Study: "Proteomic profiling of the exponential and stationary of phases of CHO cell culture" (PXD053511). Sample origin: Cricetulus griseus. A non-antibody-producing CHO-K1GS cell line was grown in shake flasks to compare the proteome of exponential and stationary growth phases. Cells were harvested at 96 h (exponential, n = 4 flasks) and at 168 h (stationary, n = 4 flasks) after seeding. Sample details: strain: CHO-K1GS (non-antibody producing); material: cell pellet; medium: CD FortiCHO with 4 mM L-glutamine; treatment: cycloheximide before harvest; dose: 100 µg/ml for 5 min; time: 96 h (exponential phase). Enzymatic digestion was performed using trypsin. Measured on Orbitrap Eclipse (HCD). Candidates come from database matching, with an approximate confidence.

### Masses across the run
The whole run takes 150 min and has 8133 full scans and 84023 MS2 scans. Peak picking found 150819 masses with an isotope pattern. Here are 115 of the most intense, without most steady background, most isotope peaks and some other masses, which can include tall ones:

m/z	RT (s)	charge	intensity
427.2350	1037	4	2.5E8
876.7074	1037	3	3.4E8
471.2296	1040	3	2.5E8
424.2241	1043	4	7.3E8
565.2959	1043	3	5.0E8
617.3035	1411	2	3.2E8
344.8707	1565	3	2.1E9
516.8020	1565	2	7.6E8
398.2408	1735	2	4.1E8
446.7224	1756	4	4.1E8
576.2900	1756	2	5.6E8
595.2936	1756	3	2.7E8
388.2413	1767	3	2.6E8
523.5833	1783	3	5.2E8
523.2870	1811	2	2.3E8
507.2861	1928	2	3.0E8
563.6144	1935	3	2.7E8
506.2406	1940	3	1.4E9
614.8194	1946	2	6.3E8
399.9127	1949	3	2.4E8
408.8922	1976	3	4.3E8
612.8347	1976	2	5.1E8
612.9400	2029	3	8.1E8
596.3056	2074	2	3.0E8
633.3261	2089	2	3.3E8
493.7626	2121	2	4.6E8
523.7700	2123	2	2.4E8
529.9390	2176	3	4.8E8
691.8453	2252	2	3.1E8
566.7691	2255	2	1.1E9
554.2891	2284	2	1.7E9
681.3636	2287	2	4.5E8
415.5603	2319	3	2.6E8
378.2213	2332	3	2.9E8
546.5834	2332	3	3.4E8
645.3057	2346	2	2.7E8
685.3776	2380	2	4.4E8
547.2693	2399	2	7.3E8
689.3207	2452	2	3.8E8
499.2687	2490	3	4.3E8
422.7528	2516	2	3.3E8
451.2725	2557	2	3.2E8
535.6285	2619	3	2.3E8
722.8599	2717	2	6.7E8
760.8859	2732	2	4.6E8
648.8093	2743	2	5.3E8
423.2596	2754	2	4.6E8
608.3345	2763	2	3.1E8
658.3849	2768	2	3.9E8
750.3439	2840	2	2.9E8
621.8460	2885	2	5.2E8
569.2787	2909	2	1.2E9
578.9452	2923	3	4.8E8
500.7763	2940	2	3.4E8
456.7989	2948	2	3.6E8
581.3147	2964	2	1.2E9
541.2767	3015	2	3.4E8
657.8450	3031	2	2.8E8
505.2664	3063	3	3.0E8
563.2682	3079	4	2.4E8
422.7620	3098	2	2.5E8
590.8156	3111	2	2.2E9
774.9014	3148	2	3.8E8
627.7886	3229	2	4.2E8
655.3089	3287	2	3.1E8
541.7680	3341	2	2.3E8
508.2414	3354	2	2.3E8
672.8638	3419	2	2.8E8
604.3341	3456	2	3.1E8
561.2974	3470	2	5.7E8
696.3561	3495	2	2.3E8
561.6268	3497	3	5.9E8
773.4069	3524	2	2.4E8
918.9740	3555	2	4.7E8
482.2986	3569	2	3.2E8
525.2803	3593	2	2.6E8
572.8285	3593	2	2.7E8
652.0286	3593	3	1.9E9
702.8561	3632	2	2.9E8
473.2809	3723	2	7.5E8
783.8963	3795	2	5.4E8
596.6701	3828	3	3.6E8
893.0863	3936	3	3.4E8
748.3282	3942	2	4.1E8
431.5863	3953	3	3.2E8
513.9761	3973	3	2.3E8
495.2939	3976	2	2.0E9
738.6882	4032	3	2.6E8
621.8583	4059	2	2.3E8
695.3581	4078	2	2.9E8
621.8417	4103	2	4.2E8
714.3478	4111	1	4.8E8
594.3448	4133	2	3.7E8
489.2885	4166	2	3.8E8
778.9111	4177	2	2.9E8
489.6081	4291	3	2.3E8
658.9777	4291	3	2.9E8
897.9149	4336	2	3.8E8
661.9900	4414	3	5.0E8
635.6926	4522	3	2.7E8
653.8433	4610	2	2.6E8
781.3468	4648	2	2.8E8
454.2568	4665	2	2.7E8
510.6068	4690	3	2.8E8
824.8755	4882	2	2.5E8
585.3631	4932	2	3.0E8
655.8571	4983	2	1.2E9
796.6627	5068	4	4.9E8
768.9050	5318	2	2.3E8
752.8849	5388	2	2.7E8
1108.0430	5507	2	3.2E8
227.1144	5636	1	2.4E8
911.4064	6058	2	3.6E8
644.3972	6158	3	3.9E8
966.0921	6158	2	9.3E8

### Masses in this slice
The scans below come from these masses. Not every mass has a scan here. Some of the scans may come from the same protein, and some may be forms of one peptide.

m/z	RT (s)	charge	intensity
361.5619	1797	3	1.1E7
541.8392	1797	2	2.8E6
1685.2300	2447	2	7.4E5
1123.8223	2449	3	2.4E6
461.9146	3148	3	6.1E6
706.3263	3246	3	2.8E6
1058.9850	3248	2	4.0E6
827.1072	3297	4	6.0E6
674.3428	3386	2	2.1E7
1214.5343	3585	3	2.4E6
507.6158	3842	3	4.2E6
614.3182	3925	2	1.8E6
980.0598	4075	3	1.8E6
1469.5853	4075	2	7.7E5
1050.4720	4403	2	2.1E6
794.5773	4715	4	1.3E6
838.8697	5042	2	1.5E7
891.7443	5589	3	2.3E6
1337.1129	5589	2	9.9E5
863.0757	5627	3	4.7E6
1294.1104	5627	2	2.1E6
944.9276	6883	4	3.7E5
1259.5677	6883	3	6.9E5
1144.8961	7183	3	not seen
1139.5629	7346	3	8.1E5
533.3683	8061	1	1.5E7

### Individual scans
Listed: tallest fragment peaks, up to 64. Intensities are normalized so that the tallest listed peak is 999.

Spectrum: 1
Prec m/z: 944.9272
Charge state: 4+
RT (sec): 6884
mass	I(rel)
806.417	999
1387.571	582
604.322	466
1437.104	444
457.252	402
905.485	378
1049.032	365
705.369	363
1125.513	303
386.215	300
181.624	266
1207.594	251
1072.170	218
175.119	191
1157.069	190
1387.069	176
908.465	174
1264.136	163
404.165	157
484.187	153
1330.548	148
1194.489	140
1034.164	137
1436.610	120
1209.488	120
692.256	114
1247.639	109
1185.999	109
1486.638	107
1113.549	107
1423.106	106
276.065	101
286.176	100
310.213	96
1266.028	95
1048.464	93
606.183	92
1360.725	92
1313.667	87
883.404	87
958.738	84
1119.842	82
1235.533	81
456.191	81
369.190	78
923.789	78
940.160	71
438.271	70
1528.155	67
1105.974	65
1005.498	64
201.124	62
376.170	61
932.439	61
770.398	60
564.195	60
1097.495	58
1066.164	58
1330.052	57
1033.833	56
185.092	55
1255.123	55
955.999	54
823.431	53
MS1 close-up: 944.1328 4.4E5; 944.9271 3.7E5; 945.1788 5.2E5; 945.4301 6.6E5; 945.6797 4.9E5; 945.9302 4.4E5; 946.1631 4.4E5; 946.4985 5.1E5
Best candidate: C(pyrocam)FIC(cam)DSQDPYHEAFNPDSHLIENVVTTFAPNR
Est. probability: 40%
Other possibilities: something unlisted - 60%
Peak identities: 175.12 = y_1; 386.22 = y_3; 457.25 = y_4; 604.32 = y_5; 705.37 = y_6; 806.42 = y_7; 905.49 = y_8; 1247.64 = y_11; 1360.73 = y_12; 404.17 = b_3; 564.20 = b_4; 1330.05 = b_22^2+; 1387.07 = b_23^2+; 1436.61 = b_24^2+; 369.19 = y_3-NH3; 1528.16 = b_26-NH3^2+; 376.17 = a_3; 1330.55 = b_22^2+ isotope

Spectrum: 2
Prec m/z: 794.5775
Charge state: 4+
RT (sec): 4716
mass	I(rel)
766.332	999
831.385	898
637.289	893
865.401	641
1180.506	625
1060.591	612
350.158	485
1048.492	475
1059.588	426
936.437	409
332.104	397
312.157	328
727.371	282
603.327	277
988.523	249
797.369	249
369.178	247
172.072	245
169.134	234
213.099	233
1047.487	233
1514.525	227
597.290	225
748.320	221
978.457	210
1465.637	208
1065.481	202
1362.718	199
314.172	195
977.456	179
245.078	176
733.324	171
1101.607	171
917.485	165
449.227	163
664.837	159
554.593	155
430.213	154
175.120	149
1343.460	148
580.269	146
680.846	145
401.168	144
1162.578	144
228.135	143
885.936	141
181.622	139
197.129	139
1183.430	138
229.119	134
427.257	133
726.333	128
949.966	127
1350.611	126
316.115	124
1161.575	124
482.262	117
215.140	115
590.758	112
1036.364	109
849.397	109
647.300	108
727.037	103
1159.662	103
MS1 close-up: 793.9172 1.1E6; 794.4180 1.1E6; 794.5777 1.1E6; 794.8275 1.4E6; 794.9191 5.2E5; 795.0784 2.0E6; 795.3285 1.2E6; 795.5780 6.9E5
Best candidate: GNC(cam)FC(cam)YGHASEC(cam)APVDGIDEAVEGMVHGH
Est. probability: 99%
Other possibilities: n/a
Peak identities: 213.10 = y_2; 350.16 = y_3; 449.23 = y_4; 580.27 = y_5; 637.29 = y_6; 766.33 = y_7; 865.40 = y_8; 936.44 = y_9; 1065.48 = y_10; 1180.51 = y_11; 590.76 = y_11^2+; 647.30 = y_12^2+; 1350.61 = y_13; 1465.64 = y_14; 733.32 = y_14^2+; 831.39 = y_16^2+; 554.59 = y_16^3+; 172.07 = b_2; 332.10 = b_3; 1514.53 = b_13; 748.32 = y_7-H2O; 169.13 = int(PV-CO); 197.13 = int(PV); 229.12 = int(ID); 245.08 = int(DE); 312.16 = int(PVD); 316.12 = int(DEA); 369.18 = int(PVDG); 401.17 = int(DGID); 482.26 = int(PVDGI); 597.29 = int(PVDGID)

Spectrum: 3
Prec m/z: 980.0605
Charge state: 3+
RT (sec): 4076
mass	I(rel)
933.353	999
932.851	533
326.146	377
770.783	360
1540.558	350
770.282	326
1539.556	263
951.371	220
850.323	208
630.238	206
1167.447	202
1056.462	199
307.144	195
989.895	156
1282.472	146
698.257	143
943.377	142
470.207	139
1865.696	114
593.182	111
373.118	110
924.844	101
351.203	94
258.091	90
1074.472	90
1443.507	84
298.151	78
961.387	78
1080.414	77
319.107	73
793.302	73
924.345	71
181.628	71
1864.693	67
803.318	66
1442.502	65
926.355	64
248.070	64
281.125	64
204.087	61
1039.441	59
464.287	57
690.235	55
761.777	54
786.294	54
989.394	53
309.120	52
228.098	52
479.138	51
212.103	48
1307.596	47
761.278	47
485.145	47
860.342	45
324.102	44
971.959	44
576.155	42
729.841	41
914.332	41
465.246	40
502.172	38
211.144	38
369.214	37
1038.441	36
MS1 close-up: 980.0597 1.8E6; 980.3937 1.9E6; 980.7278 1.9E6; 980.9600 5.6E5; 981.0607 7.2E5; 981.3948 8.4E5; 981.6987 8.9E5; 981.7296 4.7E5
Best candidate: SC(cam)AC(cam)NPLGTIPGGNPC(cam)DSETGYC(cam)YC(cam)K
Est. probability: 99%
Other possibilities: n/a
Peak identities: 307.14 = y_2; 470.21 = y_3; 630.24 = y_4; 793.30 = y_5; 850.32 = y_6; 951.37 = y_7; 1080.41 = y_8; 1167.45 = y_9; 1282.47 = y_10; 1442.50 = y_11; 1539.56 = y_12; 770.28 = y_12^2+; 1864.69 = y_16; 932.85 = y_16^2+; 989.39 = y_17^2+; 248.07 = b_2; 319.11 = b_3; 479.14 = b_4; 593.18 = b_5; 690.24 = b_6; 803.32 = b_7; 860.34 = b_8; 961.39 = b_9; 1074.47 = b_10; 933.35 = y_7-H2O; 761.28 = y_12-H2O^2+; 924.35 = y_16-NH3^2+; 576.16 = b_5-NH3; 786.29 = b_7-NH3; 943.38 = b_9-H2O; 1056.46 = b_10-H2O; 211.14 = int(PL); 212.10 = int(NP); 258.09 = int(PC(cam)); 324.10 = int(YC(cam)); 326.15 = int(PGGN); 369.21 = int(PLGT); 373.12 = int(PC(cam)D); 761.78 = y_12-H2O^2+ isotope; 770.78 = y_12^2+ isotope; 924.84 = y_16-NH3^2+ isotope; 1443.51 = y_11 isotope; 1540.56 = y_12 isotope; 1865.70 = y_16 isotope

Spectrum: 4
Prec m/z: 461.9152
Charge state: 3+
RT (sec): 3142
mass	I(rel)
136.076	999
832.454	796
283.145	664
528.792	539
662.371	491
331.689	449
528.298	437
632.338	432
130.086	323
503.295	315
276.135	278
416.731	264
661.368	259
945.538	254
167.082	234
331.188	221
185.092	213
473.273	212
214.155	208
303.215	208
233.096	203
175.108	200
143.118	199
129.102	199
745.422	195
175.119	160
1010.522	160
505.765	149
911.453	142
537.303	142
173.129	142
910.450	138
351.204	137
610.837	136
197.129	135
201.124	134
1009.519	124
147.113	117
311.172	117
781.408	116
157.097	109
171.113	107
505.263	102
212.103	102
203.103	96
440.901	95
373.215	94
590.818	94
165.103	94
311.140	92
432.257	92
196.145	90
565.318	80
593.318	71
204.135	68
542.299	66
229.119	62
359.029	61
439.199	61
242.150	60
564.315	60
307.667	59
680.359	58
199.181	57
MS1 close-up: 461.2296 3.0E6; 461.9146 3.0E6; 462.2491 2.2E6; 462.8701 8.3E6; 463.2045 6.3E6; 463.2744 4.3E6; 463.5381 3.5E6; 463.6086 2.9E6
Best candidate: YFQISLEAEKR
Est. probability: 99%
Other possibilities: n/a
Peak identities: 175.12 = y_1; 303.22 = y_2; 432.26 = y_3; 503.30 = y_4; 632.34 = y_5; 745.42 = y_6; 373.22 = y_6^2+; 832.45 = y_7; 416.73 = y_7^2+; 945.54 = y_8; 473.27 = y_8^2+; 537.30 = y_9^2+; 610.84 = y_10^2+; 311.14 = b_2; 439.20 = b_3; 307.67 = y_5-H2O^2+; 528.30 = y_9-H2O^2+; 528.79 = y_9-NH3^2+; 283.15 = a_2; 173.13 = int(IS-CO); 201.12 = int(IS); 214.16 = int(QI-CO); 242.15 = int(QI); 276.14 = int(FQ); 136.08 = immonium Y

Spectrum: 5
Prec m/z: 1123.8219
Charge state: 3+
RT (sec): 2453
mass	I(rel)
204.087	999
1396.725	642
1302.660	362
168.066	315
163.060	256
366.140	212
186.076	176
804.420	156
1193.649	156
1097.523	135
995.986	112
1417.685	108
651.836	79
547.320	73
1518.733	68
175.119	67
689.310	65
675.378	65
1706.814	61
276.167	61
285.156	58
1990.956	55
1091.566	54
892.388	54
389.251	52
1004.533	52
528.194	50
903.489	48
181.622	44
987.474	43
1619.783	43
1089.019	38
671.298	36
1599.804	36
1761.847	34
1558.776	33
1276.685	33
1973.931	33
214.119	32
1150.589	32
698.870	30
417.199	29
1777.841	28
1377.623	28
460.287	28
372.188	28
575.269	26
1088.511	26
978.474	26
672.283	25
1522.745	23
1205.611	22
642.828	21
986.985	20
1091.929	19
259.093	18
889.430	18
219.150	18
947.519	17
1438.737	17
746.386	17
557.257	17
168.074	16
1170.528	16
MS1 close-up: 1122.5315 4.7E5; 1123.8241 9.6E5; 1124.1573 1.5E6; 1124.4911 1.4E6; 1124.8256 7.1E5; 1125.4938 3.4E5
Best candidate: VNASTTDPNSTVEQSALTR with an N-glycan of composition HexNAc2Hex6 (+1378.476 Da) (unlocalised)
Est. probability: 90%
Other possibilities: n/a
Peak identities: 175.12 = y_1; 276.17 = y_2; 389.25 = y_3; 460.29 = y_4; 547.32 = y_5; 675.38 = y_6; 804.42 = y_7; 903.49 = y_8; 1004.53 = y_9; 1091.57 = y_10; 1205.61 = y_11; 1302.66 = y_12; 651.84 = y_12^2+; 1417.69 = y_13; 1518.73 = y_14; 1619.78 = y_15; 1706.81 = y_16; 1777.84 = y_17; 889.43 = y_17^2+; 214.12 = b_2; 285.16 = b_3; 372.19 = b_4; 689.31 = b_7; 642.83 = y_12-H2O^2+; 557.26 = b_6-NH3; 671.30 = b_7-H2O; 672.28 = b_7-NH3; 1170.53 = b_12-NH3; 168.07 = oxonium HexNAc-2H2O; 186.08 = oxonium HexNAc-H2O; 204.09 = oxonium HexNAc; 366.14 = oxonium HexHexNAc; 528.19 = oxonium Hex2HexNAc; 995.99 = Y0^2+; 1097.52 = Y1^2+; 1990.96 = Y0; 417.20 = int(STVE)

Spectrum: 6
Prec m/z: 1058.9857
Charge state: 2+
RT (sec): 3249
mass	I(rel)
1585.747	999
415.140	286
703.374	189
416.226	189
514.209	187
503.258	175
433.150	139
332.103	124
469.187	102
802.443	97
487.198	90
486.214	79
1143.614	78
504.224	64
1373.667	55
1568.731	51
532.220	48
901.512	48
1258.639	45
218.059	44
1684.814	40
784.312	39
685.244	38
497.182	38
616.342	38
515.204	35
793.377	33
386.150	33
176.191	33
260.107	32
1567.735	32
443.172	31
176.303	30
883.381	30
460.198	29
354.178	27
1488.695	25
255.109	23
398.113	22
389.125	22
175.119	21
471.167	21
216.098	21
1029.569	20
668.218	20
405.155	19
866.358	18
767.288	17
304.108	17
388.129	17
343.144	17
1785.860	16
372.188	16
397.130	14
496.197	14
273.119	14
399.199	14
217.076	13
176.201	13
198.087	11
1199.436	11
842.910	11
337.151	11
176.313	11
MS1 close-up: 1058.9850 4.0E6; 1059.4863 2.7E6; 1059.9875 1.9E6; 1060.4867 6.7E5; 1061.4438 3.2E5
Best candidate: C(cam)GNTVPDDDNQVVSLSPGSR
Est. probability: 99%
Other possibilities: n/a
Peak identities: 175.12 = y_1; 416.23 = y_4; 503.26 = y_5; 616.34 = y_6; 703.37 = y_7; 802.44 = y_8; 901.51 = y_9; 1029.57 = y_10; 1143.61 = y_11; 1258.64 = y_12; 1373.67 = y_13; 1488.70 = y_14; 1585.75 = y_15; 793.38 = y_15^2+; 1684.81 = y_16; 842.91 = y_16^2+; 1785.86 = y_17; 218.06 = b_2; 332.10 = b_3; 433.15 = b_4; 532.22 = b_5; 399.20 = y_4-NH3; 1567.74 = y_15-H2O; 1568.73 = y_15-NH3; 415.14 = b_4-H2O; 514.21 = b_5-H2O; 1199.44 = b_11-NH3; 304.11 = a_3; 405.16 = a_4; 504.22 = a_5; 198.09 = int(NT-H2O); 216.10 = int(NT); 255.11 = int(GNT-H2O); 273.12 = int(GNT); 372.19 = int(GNTV); 685.24 = int(PDDDNQ)

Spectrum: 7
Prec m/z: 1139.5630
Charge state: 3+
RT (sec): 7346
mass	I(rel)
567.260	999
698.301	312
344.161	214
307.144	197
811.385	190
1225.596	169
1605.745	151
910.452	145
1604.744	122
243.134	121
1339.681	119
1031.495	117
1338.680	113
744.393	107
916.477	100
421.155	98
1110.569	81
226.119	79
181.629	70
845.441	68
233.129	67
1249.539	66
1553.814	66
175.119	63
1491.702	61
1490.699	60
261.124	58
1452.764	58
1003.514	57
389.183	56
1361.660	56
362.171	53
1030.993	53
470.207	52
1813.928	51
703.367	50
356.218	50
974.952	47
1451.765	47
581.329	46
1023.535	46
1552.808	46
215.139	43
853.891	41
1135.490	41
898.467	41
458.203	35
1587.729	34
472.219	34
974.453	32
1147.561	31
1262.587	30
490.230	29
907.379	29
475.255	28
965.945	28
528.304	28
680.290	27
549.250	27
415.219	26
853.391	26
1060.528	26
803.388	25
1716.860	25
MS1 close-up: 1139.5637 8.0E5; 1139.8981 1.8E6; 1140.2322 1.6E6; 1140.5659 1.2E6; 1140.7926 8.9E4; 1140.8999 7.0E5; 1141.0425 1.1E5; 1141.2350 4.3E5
Best candidate: LELPQYTASGSDVENPYTLIDSLVLMPYC(cam)K
Est. probability: 99%
Other possibilities: n/a
Peak identities: 307.14 = y_2; 470.21 = y_3; 567.26 = y_4; 698.30 = y_5; 811.39 = y_6; 910.45 = y_7; 1023.54 = y_8; 1110.57 = y_9; 1225.60 = y_10; 1338.68 = y_11; 1451.77 = y_12; 1552.81 = y_13; 243.13 = b_2; 356.22 = b_3; 581.33 = b_5; 744.39 = b_6; 845.44 = b_7; 916.48 = b_8; 1003.51 = b_9; 1060.53 = b_10; 1147.56 = b_11; 1262.59 = b_12; 1361.66 = b_13; 1490.70 = b_14; 1604.74 = b_15; 549.25 = y_4-H2O; 898.47 = b_8-H2O; 1587.73 = b_15-NH3; 215.14 = a_2; 226.12 = int(PQ); 233.13 = int(PY-CO); 261.12 = int(PY); 344.16 = int(PYT-H2O); 362.17 = int(PYT); 389.18 = int(PQY); 415.22 = int(DSLV); 421.16 = int(PYC(cam)); 475.26 = int(PYTL); 490.23 = int(PQYT); 703.37 = int(PYTLID); 1339.68 = y_11 isotope; 1452.76 = y_12 isotope; 1491.70 = b_14 isotope; 1553.81 = y_13 isotope; 1605.75 = b_15 isotope

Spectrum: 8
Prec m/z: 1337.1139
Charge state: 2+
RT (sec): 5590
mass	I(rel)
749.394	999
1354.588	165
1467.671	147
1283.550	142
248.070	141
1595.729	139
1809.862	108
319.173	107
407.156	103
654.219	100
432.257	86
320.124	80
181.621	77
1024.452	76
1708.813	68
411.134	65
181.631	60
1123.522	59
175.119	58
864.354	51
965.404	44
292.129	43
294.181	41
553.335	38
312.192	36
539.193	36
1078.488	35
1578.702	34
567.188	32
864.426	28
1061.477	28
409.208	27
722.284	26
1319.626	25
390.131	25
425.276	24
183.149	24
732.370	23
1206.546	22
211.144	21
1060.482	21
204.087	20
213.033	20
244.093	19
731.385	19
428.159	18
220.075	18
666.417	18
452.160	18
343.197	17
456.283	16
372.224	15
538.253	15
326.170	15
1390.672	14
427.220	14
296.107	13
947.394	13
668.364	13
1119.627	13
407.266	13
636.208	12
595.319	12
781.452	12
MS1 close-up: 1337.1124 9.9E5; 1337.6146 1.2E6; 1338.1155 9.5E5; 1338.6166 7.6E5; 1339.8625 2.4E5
Best candidate: SC(cam)YQDPITLQLAC(cam)VC(cam)DPGYIGSR
Est. probability: 99%
Other possibilities: n/a
Peak identities: 175.12 = y_1; 319.17 = y_3; 432.26 = y_4; 595.32 = y_5; 749.39 = y_7; 864.43 = y_8; 1024.45 = y_9; 1123.52 = y_10; 1283.55 = y_11; 1354.59 = y_12; 1467.67 = y_13; 1595.73 = y_14; 1708.81 = y_15; 1809.86 = y_16; 248.07 = b_2; 411.13 = b_3; 539.19 = b_4; 654.22 = b_5; 864.35 = b_7; 965.40 = b_8; 1078.49 = b_9; 1206.55 = b_10; 1319.63 = b_11; 1390.67 = b_12; 731.39 = y_7-H2O; 732.37 = y_7-NH3; 1578.70 = y_14-NH3; 636.21 = b_5-H2O; 947.39 = b_8-H2O; 1060.48 = b_9-H2O; 220.08 = a_2; 183.15 = int(PI-CO); 211.14 = int(PI); 244.09 = int(QD); 292.13 = int(YQ); 294.18 = int(PIT-H2O); 312.19 = int(PIT); 326.17 = int(DPI); 343.20 = int(TLQ); 407.16 = int(YQD); 425.28 = int(PITL); 427.22 = int(DPIT); 452.16 = int(C(cam)YQ); 456.28 = int(ITLQ); 553.34 = int(PITLQ); 567.19 = int(C(cam)YQD); 666.42 = int(PITLQL)

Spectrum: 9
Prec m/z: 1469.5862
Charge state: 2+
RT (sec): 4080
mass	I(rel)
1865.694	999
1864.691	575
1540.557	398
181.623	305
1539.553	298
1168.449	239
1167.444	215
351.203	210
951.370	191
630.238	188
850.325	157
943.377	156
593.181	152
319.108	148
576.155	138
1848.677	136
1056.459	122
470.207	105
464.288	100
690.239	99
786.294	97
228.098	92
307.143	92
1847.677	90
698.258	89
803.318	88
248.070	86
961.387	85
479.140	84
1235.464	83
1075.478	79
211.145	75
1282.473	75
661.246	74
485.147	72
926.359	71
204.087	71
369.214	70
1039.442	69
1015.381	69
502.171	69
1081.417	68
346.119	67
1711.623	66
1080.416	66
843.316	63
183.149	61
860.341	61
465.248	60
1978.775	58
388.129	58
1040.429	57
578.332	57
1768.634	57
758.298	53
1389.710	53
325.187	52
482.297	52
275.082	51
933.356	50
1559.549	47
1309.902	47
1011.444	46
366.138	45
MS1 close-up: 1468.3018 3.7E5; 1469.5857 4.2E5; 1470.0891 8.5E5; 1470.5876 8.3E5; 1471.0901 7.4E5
The same neutral mass as scan 3, at another charge and at about the same time. The peaks in common include that scan's y_4, y_6, y_7, y_8, y_9, y_10, y_12 and y_16.
Best candidate: SC(cam)AC(cam)NPLGTIPGGNPC(cam)DSETGYC(cam)YC(cam)K
Est. probability: 99%
Other possibilities: n/a
Peak identities: 307.14 = y_2; 470.21 = y_3; 630.24 = y_4; 850.33 = y_6; 951.37 = y_7; 1080.42 = y_8; 1167.44 = y_9; 1282.47 = y_10; 1539.55 = y_12; 1864.69 = y_16; 248.07 = b_2; 319.11 = b_3; 479.14 = b_4; 593.18 = b_5; 690.24 = b_6; 803.32 = b_7; 860.34 = b_8; 961.39 = b_9; 933.36 = y_7-H2O; 1847.68 = y_16-NH3; 576.16 = b_5-NH3; 786.29 = b_7-NH3; 843.32 = b_8-NH3; 943.38 = b_9-H2O; 1056.46 = b_10-H2O; 183.15 = int(PL-CO); 211.15 = int(PL); 275.08 = int(C(cam)N); 325.19 = int(NPL); 346.12 = int(AC(cam)N); 369.21 = int(PLGT); 482.30 = int(PLGTI); 1081.42 = y_8 isotope; 1168.45 = y_9 isotope; 1540.56 = y_12 isotope; 1848.68 = y_16-NH3 isotope; 1865.69 = y_16 isotope

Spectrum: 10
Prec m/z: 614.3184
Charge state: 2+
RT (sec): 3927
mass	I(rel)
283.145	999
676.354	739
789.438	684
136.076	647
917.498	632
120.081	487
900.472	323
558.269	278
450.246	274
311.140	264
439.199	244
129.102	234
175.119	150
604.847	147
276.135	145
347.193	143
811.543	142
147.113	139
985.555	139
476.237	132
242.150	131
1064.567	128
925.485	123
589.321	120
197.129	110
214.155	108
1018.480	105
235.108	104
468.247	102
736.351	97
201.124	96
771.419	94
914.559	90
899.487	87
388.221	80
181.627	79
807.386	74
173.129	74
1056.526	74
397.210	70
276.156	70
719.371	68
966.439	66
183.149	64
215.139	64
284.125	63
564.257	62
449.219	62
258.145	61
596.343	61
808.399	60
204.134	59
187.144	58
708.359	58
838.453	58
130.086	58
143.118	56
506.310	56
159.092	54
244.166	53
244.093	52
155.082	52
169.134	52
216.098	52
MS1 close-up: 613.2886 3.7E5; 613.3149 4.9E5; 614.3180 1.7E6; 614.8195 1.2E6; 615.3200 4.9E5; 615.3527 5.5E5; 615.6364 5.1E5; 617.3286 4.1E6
Against scan 4, this peptide measures about 156.10 Da lighter. Shared peaks include that scan's b_2 and b_3. Shifted by that mass: scan 4's y_2 to 147.11 (y_1 here), y_3 to 276.16 (y_2 here), y_4 to 347.19 (y_3 here), y_5 to 476.24 (y_4 here), y_6 to 589.32 (y_5 here).
Best candidate: YFQISLEAEK
Est. probability: 99%
Other possibilities: n/a
Peak identities: 147.11 = y_1; 276.16 = y_2; 347.19 = y_3; 476.24 = y_4; 589.32 = y_5; 676.35 = y_6; 789.44 = y_7; 917.50 = y_8; 1064.57 = y_9; 311.14 = b_2; 439.20 = b_3; 129.10 = y_1-H2O; 130.09 = y_1-NH3; 258.15 = y_2-H2O; 899.49 = y_8-H2O; 900.47 = y_8-NH3; 450.25 = y_8-H2O^2+; 283.15 = a_2; 173.13 = int(IS-CO); 201.12 = int(IS); 214.16 = int(QI-CO); 242.15 = int(QI); 276.14 = int(FQ); 120.08 = immonium F; 136.08 = immonium Y

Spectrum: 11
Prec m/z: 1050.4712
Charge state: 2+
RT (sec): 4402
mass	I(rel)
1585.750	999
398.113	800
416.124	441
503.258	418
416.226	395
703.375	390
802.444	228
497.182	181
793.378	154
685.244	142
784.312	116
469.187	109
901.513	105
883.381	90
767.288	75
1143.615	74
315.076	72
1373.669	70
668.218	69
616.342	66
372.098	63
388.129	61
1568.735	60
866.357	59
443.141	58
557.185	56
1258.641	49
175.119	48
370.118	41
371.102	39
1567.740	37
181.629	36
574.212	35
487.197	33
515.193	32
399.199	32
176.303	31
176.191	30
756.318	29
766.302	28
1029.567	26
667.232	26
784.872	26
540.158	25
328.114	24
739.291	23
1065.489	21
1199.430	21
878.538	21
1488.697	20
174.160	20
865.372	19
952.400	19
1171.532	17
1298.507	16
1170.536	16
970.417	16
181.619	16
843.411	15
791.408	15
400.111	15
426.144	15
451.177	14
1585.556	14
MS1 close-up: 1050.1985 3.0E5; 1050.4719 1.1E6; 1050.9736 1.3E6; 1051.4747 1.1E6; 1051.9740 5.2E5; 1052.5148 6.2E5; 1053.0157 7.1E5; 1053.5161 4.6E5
Against scan 6, the neutral mass is about 17.03 Da lighter. Shared peaks include that scan's y_9, y_10, y_11, y_12, y_13, y_14, y_15 and y_15^2+. Shifted by that mass: scan 6's b_3 to 315.08, b_4 to 416.12, b_5 to 515.19.
Best candidate: C(pyrocam)GNTVPDDDNQVVSLSPGSR
Est. probability: 70%
Other possibilities: something unlisted - 30%
Peak identities: 175.12 = y_1; 416.23 = y_4; 503.26 = y_5; 616.34 = y_6; 703.38 = y_7; 802.44 = y_8; 901.51 = y_9; 1029.57 = y_10; 1143.62 = y_11; 1258.64 = y_12; 1373.67 = y_13; 1488.70 = y_14; 1585.75 = y_15; 793.38 = y_15^2+; 315.08 = b_3; 416.12 = b_4; 515.19 = b_5; 1199.43 = b_11; 1298.51 = b_12; 399.20 = y_4-NH3; 1567.74 = y_15-H2O; 1568.74 = y_15-NH3; 784.87 = y_15-NH3^2+; 398.11 = b_4-H2O; 497.18 = b_5-H2O; 388.13 = a_4; 487.20 = a_5; 328.11 = int(PDD); 443.14 = int(PDDD); 557.19 = int(PDDDN); 685.24 = int(PDDDNQ)

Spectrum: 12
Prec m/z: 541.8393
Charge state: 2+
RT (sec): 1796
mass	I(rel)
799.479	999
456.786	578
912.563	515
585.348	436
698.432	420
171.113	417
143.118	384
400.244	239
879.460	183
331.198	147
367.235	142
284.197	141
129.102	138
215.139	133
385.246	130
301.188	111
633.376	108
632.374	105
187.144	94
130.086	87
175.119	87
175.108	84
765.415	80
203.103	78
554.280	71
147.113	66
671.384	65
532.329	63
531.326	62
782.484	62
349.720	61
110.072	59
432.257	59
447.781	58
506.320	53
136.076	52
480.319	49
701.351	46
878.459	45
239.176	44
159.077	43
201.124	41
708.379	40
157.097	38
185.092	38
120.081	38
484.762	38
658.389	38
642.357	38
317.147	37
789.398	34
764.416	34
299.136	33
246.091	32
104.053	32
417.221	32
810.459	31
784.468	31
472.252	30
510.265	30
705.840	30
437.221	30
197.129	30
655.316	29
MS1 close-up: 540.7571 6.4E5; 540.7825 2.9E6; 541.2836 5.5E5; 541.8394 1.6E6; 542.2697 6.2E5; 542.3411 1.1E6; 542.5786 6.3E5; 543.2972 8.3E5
Best candidate: AVITIQRPGK
Est. probability: 99%
Other possibilities: n/a
Peak identities: 147.11 = y_1; 301.19 = y_3; 585.35 = y_5; 698.43 = y_6; 349.72 = y_6^2+; 799.48 = y_7; 400.24 = y_7^2+; 912.56 = y_8; 456.79 = y_8^2+; 506.32 = y_9^2+; 171.11 = b_2; 284.20 = b_3; 385.25 = b_4; 782.48 = b_7; 129.10 = y_1-H2O; 130.09 = y_1-NH3; 447.78 = y_8-H2O^2+; 367.24 = b_4-H2O; 480.32 = b_5-H2O; 143.12 = a_2; 187.14 = int(IT-CO); 197.13 = int(IT-H2O); 215.14 = int(IT)
Probable second peptide in the scan: TTNMTVSAVR, 2+, precursor 540.28. Ions: 175.12 = y_1; 203.10 = b_2; 317.15 = b_3; 432.26 = y_4; 531.33 = y_5; 632.37 = y_6

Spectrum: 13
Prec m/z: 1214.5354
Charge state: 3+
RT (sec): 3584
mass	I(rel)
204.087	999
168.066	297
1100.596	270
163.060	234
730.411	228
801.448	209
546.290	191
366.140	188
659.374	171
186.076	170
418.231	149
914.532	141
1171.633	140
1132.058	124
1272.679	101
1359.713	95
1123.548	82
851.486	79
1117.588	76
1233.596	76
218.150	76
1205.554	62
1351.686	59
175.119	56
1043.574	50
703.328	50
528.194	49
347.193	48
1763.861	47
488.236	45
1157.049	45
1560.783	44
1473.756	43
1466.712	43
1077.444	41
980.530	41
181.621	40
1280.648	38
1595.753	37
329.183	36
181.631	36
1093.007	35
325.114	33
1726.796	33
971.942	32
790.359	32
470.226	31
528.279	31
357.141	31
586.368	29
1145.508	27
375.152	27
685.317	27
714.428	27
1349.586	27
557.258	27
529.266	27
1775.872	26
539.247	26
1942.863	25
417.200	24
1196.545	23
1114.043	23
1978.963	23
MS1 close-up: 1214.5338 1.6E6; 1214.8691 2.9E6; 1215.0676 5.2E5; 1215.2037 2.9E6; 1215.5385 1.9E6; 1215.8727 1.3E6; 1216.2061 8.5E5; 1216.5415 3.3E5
Best candidate: LSDTASQSN(HexNAc2Hex6)STAGELAALQAEAK
Est. probability: 90%
Other possibilities: n/a
Peak identities: 218.15 = y_2; 347.19 = y_3; 418.23 = y_4; 546.29 = y_5; 659.37 = y_6; 730.41 = y_7; 801.45 = y_8; 914.53 = y_9; 1043.57 = y_10; 1100.60 = y_11; 1171.63 = y_12; 1272.68 = y_13; 1359.71 = y_14; 1473.76 = y_15; 1560.78 = y_16; 1775.87 = y_18; 417.20 = b_4; 488.24 = b_5; 703.33 = b_7; 790.36 = b_8; 1349.59 = b_14; 329.18 = y_3-H2O; 528.28 = y_5-H2O; 529.27 = y_5-NH3; 470.23 = b_5-H2O; 557.26 = b_6-H2O; 685.32 = b_7-H2O; 1145.51 = b_12-H2O; 168.07 = oxonium HexNAc-2H2O; 186.08 = oxonium HexNAc-H2O; 204.09 = oxonium HexNAc; 366.14 = oxonium HexHexNAc; 528.19 = oxonium Hex2HexNAc; 1132.06 = Y0^2+; 1233.60 = Y1^2+; 375.15 = int(SDTA)

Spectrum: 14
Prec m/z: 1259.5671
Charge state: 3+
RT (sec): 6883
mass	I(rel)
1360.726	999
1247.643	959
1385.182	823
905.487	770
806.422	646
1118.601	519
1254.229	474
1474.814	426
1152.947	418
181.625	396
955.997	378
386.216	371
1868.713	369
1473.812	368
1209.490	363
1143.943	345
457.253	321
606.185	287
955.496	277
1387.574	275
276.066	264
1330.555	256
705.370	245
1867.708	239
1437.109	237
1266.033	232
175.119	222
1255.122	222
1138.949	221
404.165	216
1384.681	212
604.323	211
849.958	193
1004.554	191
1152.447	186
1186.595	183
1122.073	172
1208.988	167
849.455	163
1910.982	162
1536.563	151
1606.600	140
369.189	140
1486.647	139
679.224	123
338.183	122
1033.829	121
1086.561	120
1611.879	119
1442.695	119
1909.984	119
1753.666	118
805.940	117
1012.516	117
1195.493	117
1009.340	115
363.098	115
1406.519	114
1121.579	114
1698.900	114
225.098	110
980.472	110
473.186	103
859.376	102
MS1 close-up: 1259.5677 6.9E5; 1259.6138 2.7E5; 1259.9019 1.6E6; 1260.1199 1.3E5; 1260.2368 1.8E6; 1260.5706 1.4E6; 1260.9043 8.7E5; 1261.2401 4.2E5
Best candidate: C(pyrocam)FIC(cam)DSQDPYHEAFNPDSHLIENVVTTFAPNR
Est. probability: 70%
Other possibilities: something unlisted - 30%
Peak identities: 175.12 = y_1; 386.22 = y_3; 457.25 = y_4; 604.32 = y_5; 705.37 = y_6; 806.42 = y_7; 905.49 = y_8; 1004.55 = y_9; 1118.60 = y_10; 1247.64 = y_11; 1360.73 = y_12; 1473.81 = y_13; 805.94 = y_14^2+; 849.46 = y_15^2+; 1909.98 = y_17; 955.50 = y_17^2+; 1012.52 = y_18^2+; 1121.58 = y_20^2+; 1384.68 = y_24^2+; 404.17 = b_3; 679.22 = b_5; 1009.34 = b_8; 1406.52 = b_11; 1606.60 = b_13; 1753.67 = b_14; 1867.71 = b_15; 1152.45 = b_19^2+; 1208.99 = b_20^2+; 369.19 = y_3-NH3; 1143.94 = b_19-NH3^2+; 225.10 = int(SH); 276.07 = int(C(cam)D); 338.18 = int(SHL); 363.10 = int(C(cam)DS); 849.96 = y_15^2+ isotope; 956.00 = y_17^2+ isotope; 1122.07 = y_20^2+ isotope; 1152.95 = b_19^2+ isotope; 1209.49 = b_20^2+ isotope; 1474.81 = y_13 isotope; 1868.71 = b_15 isotope; 1910.98 = y_17 isotope

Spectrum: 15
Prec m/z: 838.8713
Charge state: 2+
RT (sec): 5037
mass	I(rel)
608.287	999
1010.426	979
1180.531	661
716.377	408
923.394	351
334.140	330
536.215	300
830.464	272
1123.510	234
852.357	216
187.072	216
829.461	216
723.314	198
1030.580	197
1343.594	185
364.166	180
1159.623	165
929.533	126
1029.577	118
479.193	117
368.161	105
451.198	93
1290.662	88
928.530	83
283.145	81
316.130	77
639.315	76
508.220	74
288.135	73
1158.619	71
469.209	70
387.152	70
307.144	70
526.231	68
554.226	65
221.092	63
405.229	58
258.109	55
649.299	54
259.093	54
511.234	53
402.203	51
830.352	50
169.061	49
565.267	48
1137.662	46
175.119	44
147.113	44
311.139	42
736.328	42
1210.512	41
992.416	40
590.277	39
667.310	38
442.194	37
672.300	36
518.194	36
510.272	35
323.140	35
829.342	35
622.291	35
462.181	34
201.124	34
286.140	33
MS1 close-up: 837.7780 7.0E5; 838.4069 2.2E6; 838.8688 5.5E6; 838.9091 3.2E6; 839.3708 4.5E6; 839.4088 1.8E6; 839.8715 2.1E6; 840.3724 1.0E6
Best candidate: EGFYGLSAEDPFGC(cam)K
Est. probability: 99%
Other possibilities: n/a
Peak identities: 147.11 = y_1; 307.14 = y_2; 364.17 = y_3; 511.23 = y_4; 608.29 = y_5; 723.31 = y_6; 852.36 = y_7; 923.39 = y_8; 1010.43 = y_9; 1123.51 = y_10; 1180.53 = y_11; 1343.59 = y_12; 672.30 = y_12^2+; 187.07 = b_2; 334.14 = b_3; 554.23 = b_5; 667.31 = b_6; 992.42 = y_9-H2O; 169.06 = b_2-H2O; 316.13 = b_3-H2O; 479.19 = b_4-H2O; 536.22 = b_5-H2O; 649.30 = b_6-H2O; 736.33 = b_7-H2O; 526.23 = a_5; 639.32 = a_6; 830.35 = precursor-NH3^2+; 201.12 = int(LS); 221.09 = int(YG); 283.15 = int(FY-CO); 311.14 = int(FY); 368.16 = int(GFY); 462.18 = int(PFGC(cam))
Probable second peptide in the scan: GAEEMETVIPVDVMR, 2+, precursor 838.41. Ions: 175.12 = y_1; 258.11 = b_3; 387.15 = b_4; 405.23 = y_3; 518.19 = b_5; 716.38 = y_6; 829.46 = y_7; 928.53 = y_8; 1029.58 = y_9; 1158.62 = y_10

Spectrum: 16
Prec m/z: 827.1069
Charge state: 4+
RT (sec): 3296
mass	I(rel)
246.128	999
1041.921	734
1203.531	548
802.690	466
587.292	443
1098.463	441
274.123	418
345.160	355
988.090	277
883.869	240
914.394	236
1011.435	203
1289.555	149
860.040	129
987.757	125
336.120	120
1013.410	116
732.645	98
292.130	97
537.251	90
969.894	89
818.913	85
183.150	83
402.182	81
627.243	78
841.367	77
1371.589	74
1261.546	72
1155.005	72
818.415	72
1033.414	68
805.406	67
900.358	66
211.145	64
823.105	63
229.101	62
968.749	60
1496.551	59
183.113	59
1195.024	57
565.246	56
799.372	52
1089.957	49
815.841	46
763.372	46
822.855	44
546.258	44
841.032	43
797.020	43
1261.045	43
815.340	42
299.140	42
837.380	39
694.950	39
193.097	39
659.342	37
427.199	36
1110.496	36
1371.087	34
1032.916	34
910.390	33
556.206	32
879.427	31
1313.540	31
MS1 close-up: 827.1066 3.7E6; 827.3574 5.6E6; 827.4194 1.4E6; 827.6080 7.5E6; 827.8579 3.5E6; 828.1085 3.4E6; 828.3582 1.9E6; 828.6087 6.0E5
Best candidate: C(cam)LAGYYGDPIIGSGDHC(cam)RPC(cam)PC(cam)PDGPNSGR
Est. probability: 99%
Other possibilities: n/a
Peak identities: 587.29 = y_6; 799.37 = y_8; 1313.54 = y_12; 815.34 = y_14^2+; 883.87 = y_15^2+; 969.89 = y_17^2+; 1013.41 = y_18^2+; 1041.92 = y_19^2+; 694.95 = y_19^3+; 1098.46 = y_20^2+; 732.65 = y_20^3+; 1155.01 = y_21^2+; 1203.53 = y_22^2+; 802.69 = y_22^3+; 1261.05 = y_23^2+; 841.03 = y_23^3+; 1289.56 = y_24^2+; 860.04 = y_24^3+; 1371.09 = y_25^2+; 914.39 = y_25^3+; 968.75 = y_26^3+; 987.76 = y_27^3+; 1011.44 = y_28^3+; 274.12 = b_2; 345.16 = b_3; 402.18 = b_4; 565.25 = b_5; 900.36 = b_8; 1110.50 = b_10; 1032.92 = y_19-H2O^2+; 1033.41 = y_19-NH3^2+; 1089.96 = y_20-NH3^2+; 1195.02 = y_22-NH3^2+; 246.13 = a_2; 537.25 = a_5; 822.86 = precursor-NH3^4+; 183.15 = int(PI-CO); 211.15 = int(PI); 292.13 = int(AGY); 336.12 = int(YGD); 815.84 = y_14^2+ isotope; 823.11 = precursor-NH3^4+ isotope; 841.37 = y_23^3+ isotope; 988.09 = y_27^3+ isotope; 1261.55 = y_23^2+ isotope; 1371.59 = y_25^2+ isotope

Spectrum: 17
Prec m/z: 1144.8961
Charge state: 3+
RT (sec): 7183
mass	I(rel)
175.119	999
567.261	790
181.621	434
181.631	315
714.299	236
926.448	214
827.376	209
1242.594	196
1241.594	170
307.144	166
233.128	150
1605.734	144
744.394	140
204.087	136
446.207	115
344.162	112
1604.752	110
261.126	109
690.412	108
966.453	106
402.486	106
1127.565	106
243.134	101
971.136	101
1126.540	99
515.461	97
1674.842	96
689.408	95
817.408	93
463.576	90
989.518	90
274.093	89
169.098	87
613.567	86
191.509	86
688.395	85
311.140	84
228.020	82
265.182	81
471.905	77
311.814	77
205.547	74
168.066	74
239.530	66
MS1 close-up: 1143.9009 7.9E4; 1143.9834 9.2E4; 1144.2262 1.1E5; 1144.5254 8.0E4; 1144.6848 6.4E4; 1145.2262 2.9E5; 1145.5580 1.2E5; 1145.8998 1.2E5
Relative to scan 7, the neutral mass is about 16.00 Da heavier. The peaks in common include scan 7's b_2, b_6, b_15, y_2 and y_4. Moved by the same mass: that scan's y_5 to 714.30, y_6 to 827.38, y_7 to 926.45, y_10 to 1241.59.
Best candidate: LELPQYTASGSDVENPYTLIDSLVLM(ox)PYC(cam)K
Est. probability: 90%
Other possibilities: n/a
Peak identities: 307.14 = y_2; 567.26 = y_4; 714.30 = y_5; 827.38 = y_6; 926.45 = y_7; 1241.59 = y_10; 243.13 = b_2; 744.39 = b_6; 1604.75 = b_15; 1242.59 = y_10 isotope

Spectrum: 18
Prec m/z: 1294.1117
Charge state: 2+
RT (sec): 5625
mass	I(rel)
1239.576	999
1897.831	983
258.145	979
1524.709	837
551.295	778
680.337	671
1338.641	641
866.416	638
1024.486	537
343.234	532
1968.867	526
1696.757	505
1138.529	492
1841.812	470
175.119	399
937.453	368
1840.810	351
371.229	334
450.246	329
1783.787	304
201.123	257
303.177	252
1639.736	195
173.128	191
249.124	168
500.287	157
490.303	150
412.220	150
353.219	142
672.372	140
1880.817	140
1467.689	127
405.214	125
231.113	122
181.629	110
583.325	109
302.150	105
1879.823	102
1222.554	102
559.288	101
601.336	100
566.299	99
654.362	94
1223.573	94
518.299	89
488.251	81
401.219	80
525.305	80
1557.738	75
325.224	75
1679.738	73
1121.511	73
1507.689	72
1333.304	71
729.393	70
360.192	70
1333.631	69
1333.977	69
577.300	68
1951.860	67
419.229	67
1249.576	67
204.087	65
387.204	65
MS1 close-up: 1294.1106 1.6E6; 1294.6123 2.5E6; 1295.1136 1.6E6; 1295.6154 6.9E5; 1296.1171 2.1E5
Best candidate: SLGIFTAGGSGDGEVTNSAWETFQR
Est. probability: 99%
Other possibilities: n/a
Peak identities: 175.12 = y_1; 303.18 = y_2; 450.25 = y_3; 551.30 = y_4; 680.34 = y_5; 866.42 = y_6; 937.45 = y_7; 1024.49 = y_8; 1138.53 = y_9; 1239.58 = y_10; 1338.64 = y_11; 1467.69 = y_12; 1524.71 = y_13; 1639.74 = y_14; 1696.76 = y_15; 1783.79 = y_16; 1840.81 = y_17; 1897.83 = y_18; 1968.87 = y_19; 201.12 = b_2; 258.15 = b_3; 371.23 = b_4; 518.30 = b_5; 1249.58 = b_14; 1121.51 = y_9-NH3; 1222.55 = y_10-NH3; 1507.69 = y_13-NH3; 1679.74 = y_15-NH3; 1879.82 = y_18-H2O; 1880.82 = y_18-NH3; 353.22 = b_4-H2O; 500.29 = b_5-H2O; 601.34 = b_6-H2O; 672.37 = b_7-H2O; 729.39 = b_8-H2O; 173.13 = a_2; 343.23 = a_4; 490.30 = a_5; 231.11 = int(FT-H2O); 249.12 = int(FT); 419.23 = int(GIFT); 1841.81 = y_17 isotope

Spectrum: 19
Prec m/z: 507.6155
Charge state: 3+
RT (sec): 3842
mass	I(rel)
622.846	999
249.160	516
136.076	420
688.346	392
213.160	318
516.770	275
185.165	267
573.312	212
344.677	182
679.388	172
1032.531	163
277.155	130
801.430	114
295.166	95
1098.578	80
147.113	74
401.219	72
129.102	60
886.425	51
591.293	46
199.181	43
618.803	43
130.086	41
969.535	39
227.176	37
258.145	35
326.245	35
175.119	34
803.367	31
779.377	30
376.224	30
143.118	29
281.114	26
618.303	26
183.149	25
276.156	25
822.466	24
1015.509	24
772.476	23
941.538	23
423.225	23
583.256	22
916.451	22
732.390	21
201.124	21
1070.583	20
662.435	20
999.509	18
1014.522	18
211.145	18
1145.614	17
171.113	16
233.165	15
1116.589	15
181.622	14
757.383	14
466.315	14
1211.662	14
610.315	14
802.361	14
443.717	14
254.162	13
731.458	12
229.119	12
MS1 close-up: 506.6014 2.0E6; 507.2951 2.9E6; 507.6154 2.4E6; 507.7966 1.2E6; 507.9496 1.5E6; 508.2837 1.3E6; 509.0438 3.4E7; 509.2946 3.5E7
Best candidate: YIVLPRPVC(cam)FEK
Est. probability: 99%
Other possibilities: n/a
Peak identities: 147.11 = y_1; 276.16 = y_2; 423.23 = y_3; 583.26 = y_4; 779.38 = y_6; 1032.53 = y_8; 516.77 = y_8^2+; 1145.61 = y_9; 573.31 = y_9^2+; 622.85 = y_10^2+; 679.39 = y_11^2+; 277.16 = b_2; 376.22 = b_3; 129.10 = y_1-H2O; 130.09 = y_1-NH3; 258.15 = y_2-H2O; 1014.52 = y_8-H2O; 1015.51 = y_8-NH3; 249.16 = a_2; 183.15 = int(LP-CO); 185.17 = int(IV-CO); 211.15 = int(LP); 213.16 = int(IV); 254.16 = int(PR); 326.25 = int(IVL); 466.32 = int(VLPR); 610.32 = int(PRPVC(cam)); 757.38 = int(PRPVC(cam)F); 136.08 = immonium Y

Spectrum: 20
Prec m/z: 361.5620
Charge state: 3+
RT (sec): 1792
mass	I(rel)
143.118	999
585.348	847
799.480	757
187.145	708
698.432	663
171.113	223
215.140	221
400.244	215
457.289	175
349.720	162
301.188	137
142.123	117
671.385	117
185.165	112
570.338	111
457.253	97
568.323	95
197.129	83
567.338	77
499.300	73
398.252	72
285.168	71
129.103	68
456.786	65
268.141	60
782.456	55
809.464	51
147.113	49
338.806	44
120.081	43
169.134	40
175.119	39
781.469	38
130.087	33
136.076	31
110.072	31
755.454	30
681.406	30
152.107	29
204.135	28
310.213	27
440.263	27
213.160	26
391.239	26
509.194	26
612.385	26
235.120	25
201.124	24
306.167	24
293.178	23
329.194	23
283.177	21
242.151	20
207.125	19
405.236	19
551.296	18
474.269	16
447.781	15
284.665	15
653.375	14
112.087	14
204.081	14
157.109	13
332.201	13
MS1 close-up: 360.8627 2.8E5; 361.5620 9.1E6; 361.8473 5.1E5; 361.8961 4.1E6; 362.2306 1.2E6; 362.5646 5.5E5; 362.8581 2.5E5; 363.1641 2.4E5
The same neutral mass as scan 12, at another charge and at about the same time. The peaks in common include scan 12's y_1, y_3, y_5, y_6, y_6^2+, y_7, y_7^2+ and y_8^2+.
Best candidate: AVITIQRPGK
Est. probability: 99%
Other possibilities: n/a
Peak identities: 147.11 = y_1; 204.14 = y_2; 301.19 = y_3; 457.29 = y_4; 585.35 = y_5; 293.18 = y_5^2+; 698.43 = y_6; 349.72 = y_6^2+; 799.48 = y_7; 400.24 = y_7^2+; 456.79 = y_8^2+; 171.11 = b_2; 129.10 = y_1-H2O; 130.09 = y_1-NH3; 283.18 = y_3-H2O; 440.26 = y_4-NH3; 568.32 = y_5-NH3; 284.67 = y_5-NH3^2+; 681.41 = y_6-NH3; 781.47 = y_7-H2O; 782.46 = y_7-NH3; 391.24 = y_7-H2O^2+; 447.78 = y_8-H2O^2+; 143.12 = a_2; 185.17 = int(VI-CO); 187.15 = int(IT-CO); 197.13 = int(IT-H2O); 213.16 = int(VI); 215.14 = int(IT); 242.15 = int(IQ); 285.17 = int(QR); 398.25 = int(IQR); 499.30 = int(TIQR); 112.09 = immonium R-NH3

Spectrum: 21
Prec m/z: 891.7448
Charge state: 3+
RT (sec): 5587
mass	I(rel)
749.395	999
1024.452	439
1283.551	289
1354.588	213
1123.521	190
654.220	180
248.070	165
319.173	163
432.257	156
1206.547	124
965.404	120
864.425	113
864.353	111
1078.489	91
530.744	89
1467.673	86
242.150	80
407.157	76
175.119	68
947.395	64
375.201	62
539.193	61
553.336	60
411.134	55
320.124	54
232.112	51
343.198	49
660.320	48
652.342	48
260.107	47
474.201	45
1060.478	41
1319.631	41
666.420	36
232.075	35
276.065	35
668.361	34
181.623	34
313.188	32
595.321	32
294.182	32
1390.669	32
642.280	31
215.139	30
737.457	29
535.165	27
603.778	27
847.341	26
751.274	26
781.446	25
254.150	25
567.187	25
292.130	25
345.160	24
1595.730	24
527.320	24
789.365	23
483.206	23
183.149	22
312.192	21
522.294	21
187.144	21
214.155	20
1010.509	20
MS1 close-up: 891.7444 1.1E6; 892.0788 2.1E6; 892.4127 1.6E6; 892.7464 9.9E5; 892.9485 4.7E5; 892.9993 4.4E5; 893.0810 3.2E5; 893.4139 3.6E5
Same neutral mass as scan 8, in a different charge state and at about the same time. Shared peaks include that scan's y_7, y_8, y_9, y_10, y_11, y_12, y_13 and y_14.
Best candidate: SC(cam)YQDPITLQLAC(cam)VC(cam)DPGYIGSR
Est. probability: 99%
Other possibilities: n/a
Peak identities: 175.12 = y_1; 319.17 = y_3; 432.26 = y_4; 595.32 = y_5; 652.34 = y_6; 749.40 = y_7; 375.20 = y_7^2+; 864.43 = y_8; 1024.45 = y_9; 1123.52 = y_10; 1283.55 = y_11; 642.28 = y_11^2+; 1354.59 = y_12; 1467.67 = y_13; 1595.73 = y_14; 1010.51 = y_18^2+; 248.07 = b_2; 411.13 = b_3; 539.19 = b_4; 654.22 = b_5; 751.27 = b_6; 864.35 = b_7; 965.40 = b_8; 1078.49 = b_9; 1206.55 = b_10; 1319.63 = b_11; 1390.67 = b_12; 789.37 = y_14-H2O^2+; 947.40 = b_8-H2O; 1060.48 = b_9-H2O; 187.14 = int(IT-CO); 214.16 = int(LQ-CO); 215.14 = int(IT); 232.08 = int(AC(cam)); 232.11 = int(C(cam)V-CO); 242.15 = int(LQ); 260.11 = int(C(cam)V); 276.07 = int(C(cam)D); 292.13 = int(YQ); 294.18 = int(PIT-H2O); 312.19 = int(PIT); 313.19 = int(QLA); 343.20 = int(TLQ); 345.16 = int(LAC(cam)); 407.16 = int(YQD); 535.17 = int(C(cam)VC(cam)D); 553.34 = int(PITLQ); 567.19 = int(C(cam)YQD); 666.42 = int(PITLQL)

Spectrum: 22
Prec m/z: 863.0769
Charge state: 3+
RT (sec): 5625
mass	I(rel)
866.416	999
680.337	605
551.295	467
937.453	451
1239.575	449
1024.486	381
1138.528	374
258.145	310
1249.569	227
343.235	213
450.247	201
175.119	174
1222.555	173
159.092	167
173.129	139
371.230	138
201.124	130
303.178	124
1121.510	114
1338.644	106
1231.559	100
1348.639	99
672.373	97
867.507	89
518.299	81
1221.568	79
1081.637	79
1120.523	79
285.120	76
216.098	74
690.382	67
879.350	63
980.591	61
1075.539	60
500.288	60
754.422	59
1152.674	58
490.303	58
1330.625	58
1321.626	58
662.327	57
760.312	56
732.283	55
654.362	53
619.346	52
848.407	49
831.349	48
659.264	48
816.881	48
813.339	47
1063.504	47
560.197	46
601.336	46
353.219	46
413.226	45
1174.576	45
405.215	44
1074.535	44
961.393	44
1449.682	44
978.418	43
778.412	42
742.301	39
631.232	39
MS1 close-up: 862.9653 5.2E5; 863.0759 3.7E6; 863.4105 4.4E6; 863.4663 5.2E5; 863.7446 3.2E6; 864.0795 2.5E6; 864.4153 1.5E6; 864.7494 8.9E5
Same neutral mass as scan 18, at another charge and at about the same time. The peaks in common include that scan's y_4, y_5, y_6, y_7, y_8, y_9, y_10 and y_11.
Best candidate: SLGIFTAGGSGDGEVTNSAWETFQR
Est. probability: 99%
Other possibilities: n/a
Peak identities: 175.12 = y_1; 303.18 = y_2; 450.25 = y_3; 551.30 = y_4; 680.34 = y_5; 866.42 = y_6; 937.45 = y_7; 1024.49 = y_8; 1138.53 = y_9; 1239.58 = y_10; 1338.64 = y_11; 201.12 = b_2; 258.15 = b_3; 371.23 = b_4; 518.30 = b_5; 619.35 = b_6; 690.38 = b_7; 1063.50 = b_12; 1120.52 = b_13; 1249.57 = b_14; 1348.64 = b_15; 1449.68 = b_16; 662.33 = y_5-H2O; 848.41 = y_6-H2O; 1121.51 = y_9-NH3; 1221.57 = y_10-H2O; 1222.56 = y_10-NH3; 1321.63 = y_11-NH3; 353.22 = b_4-H2O; 500.29 = b_5-H2O; 601.34 = b_6-H2O; 672.37 = b_7-H2O; 1231.56 = b_14-H2O; 1330.63 = b_15-H2O; 173.13 = a_2; 343.24 = a_4; 490.30 = a_5; 216.10 = int(TN); 159.09 = immonium W

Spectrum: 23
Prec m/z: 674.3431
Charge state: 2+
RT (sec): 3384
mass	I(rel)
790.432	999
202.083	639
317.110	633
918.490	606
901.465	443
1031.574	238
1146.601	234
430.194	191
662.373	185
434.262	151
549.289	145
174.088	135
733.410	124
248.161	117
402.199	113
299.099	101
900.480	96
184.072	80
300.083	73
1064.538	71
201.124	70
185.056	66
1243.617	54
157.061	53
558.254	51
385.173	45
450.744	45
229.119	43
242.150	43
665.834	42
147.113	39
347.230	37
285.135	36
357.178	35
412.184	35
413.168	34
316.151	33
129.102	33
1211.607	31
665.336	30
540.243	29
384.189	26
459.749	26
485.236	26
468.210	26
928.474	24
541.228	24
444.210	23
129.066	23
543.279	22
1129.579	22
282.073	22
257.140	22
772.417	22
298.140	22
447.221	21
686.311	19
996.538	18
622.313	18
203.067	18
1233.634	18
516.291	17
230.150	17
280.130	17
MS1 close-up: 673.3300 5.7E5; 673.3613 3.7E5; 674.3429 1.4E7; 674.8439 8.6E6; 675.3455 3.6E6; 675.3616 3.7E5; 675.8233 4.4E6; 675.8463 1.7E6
Best candidate: NSDIQGALDSVTK
Est. probability: 99%
Other possibilities: n/a
Peak identities: 147.11 = y_1; 248.16 = y_2; 347.23 = y_3; 434.26 = y_4; 549.29 = y_5; 662.37 = y_6; 733.41 = y_7; 790.43 = y_8; 918.49 = y_9; 459.75 = y_9^2+; 1031.57 = y_10; 516.29 = y_10^2+; 1146.60 = y_11; 1233.63 = y_12; 202.08 = b_2; 317.11 = b_3; 430.19 = b_4; 558.25 = b_5; 686.31 = b_7; 129.10 = y_1-H2O; 230.15 = y_2-H2O; 772.42 = y_8-H2O; 900.48 = y_9-H2O; 901.47 = y_9-NH3; 450.74 = y_9-H2O^2+; 1129.58 = y_11-NH3; 184.07 = b_2-H2O; 185.06 = b_2-NH3; 299.10 = b_3-H2O; 300.08 = b_3-NH3; 412.18 = b_4-H2O; 413.17 = b_4-NH3; 540.24 = b_5-H2O; 541.23 = b_5-NH3; 174.09 = a_2; 402.20 = a_4; 665.34 = precursor-H2O^2+; 665.83 = precursor-NH3^2+; 129.07 = int(GA); 201.12 = int(VT); 203.07 = int(SD); 229.12 = int(DI); 242.15 = int(IQ); 298.14 = int(SDI-H2O); 316.15 = int(SDI); 357.18 = int(DIQ); 444.21 = int(SDIQ)

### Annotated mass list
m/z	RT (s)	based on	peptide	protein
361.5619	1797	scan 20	AVITIQRPGK	Laminin subunit beta-1 (A0A061I094)
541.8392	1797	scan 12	AVITIQRPGK	Laminin subunit beta-1 (A0A061I094)
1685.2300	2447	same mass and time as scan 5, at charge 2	VNASTTDPNSTVEQSALTR and an N-glycan of composition HexNAc2Hex6 (+1378.476 Da), position not fixed by the fragments	Laminin subunit beta-1 (A0A061I094)
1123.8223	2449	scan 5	VNASTTDPNSTVEQSALTR plus an N-glycan of composition HexNAc2Hex6 (+1378.476 Da), site not determined	Laminin subunit beta-1 (A0A061I094)
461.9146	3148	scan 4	YFQISLEAEKR	Laminin subunit beta-1 (A0A061I094)
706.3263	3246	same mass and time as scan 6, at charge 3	C(cam)GNTVPDDDNQVVSLSPGSR	Laminin subunit beta-1 (A0A061I094)
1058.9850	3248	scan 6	C(cam)GNTVPDDDNQVVSLSPGSR	Laminin subunit beta-1 (A0A061I094)
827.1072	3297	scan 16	C(cam)LAGYYGDPIIGSGDHC(cam)RPC(cam)PC(cam)PDGPNSGR	Laminin subunit beta-1 (A0A061I094)
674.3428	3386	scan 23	NSDIQGALDSVTK	Laminin subunit beta-1 (A0A061I094)
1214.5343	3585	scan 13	LSDTASQSN(HexNAc2Hex6)STAGELAALQAEAK	Laminin subunit beta-1 (A0A061I094)
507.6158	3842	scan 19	YIVLPRPVC(cam)FEK	Laminin subunit beta-1 (A0A061I094)
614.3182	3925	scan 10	YFQISLEAEK	Laminin subunit beta-1 (A0A061I094)
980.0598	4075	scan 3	SC(cam)AC(cam)NPLGTIPGGNPC(cam)DSETGYC(cam)YC(cam)K	Laminin subunit beta-1 (A0A061I094)
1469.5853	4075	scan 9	SC(cam)AC(cam)NPLGTIPGGNPC(cam)DSETGYC(cam)YC(cam)K	Laminin subunit beta-1 (A0A061I094)
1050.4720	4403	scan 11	C(pyrocam)GNTVPDDDNQVVSLSPGSR (uncertain)	Laminin subunit beta-1 (A0A061I094), if the peptide is right
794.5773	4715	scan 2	GNC(cam)FC(cam)YGHASEC(cam)APVDGIDEAVEGMVHGH	Laminin subunit beta-1 (A0A061I094)
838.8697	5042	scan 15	EGFYGLSAEDPFGC(cam)K	Laminin subunit beta-1 (A0A061I094)
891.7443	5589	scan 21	SC(cam)YQDPITLQLAC(cam)VC(cam)DPGYIGSR	Laminin subunit beta-1 (A0A061I094)
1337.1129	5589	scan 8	SC(cam)YQDPITLQLAC(cam)VC(cam)DPGYIGSR	Laminin subunit beta-1 (A0A061I094)
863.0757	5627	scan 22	SLGIFTAGGSGDGEVTNSAWETFQR	Laminin subunit beta-1 (A0A061I094)
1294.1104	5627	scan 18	SLGIFTAGGSGDGEVTNSAWETFQR	Laminin subunit beta-1 (A0A061I094)
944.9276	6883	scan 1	C(pyrocam)FIC(cam)DSQDPYHEAFNPDSHLIENVVTTFAPNR (only a guess)	Laminin subunit beta-1 (A0A061I094), if the peptide is right
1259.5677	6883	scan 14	C(pyrocam)FIC(cam)DSQDPYHEAFNPDSHLIENVVTTFAPNR (uncertain)	Laminin subunit beta-1 (A0A061I094), if the peptide is right
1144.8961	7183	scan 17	LELPQYTASGSDVENPYTLIDSLVLM(ox)PYC(cam)K	Laminin subunit beta-1 (A0A061I094)
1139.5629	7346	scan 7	LELPQYTASGSDVENPYTLIDSLVLMPYC(cam)K	Laminin subunit beta-1 (A0A061I094)
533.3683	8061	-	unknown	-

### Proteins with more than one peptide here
- Scans 2, 3, 4, 5, 6, 7, 8, 9, 10, 12, 13, 15, 16, 17, 18, 19, 20, 21, 22 and 23: 15 peptides of Laminin subunit beta-1 (H671_5g13632, A0A061I094). These scans cover residues 343-371, 516-556, 701-710, 717-748, 756-810, 972-1001, 1006-1028, 1345-1367 and 1385-1427 of its 1860 residues. Scans 1, 11 and 14 may belong here too.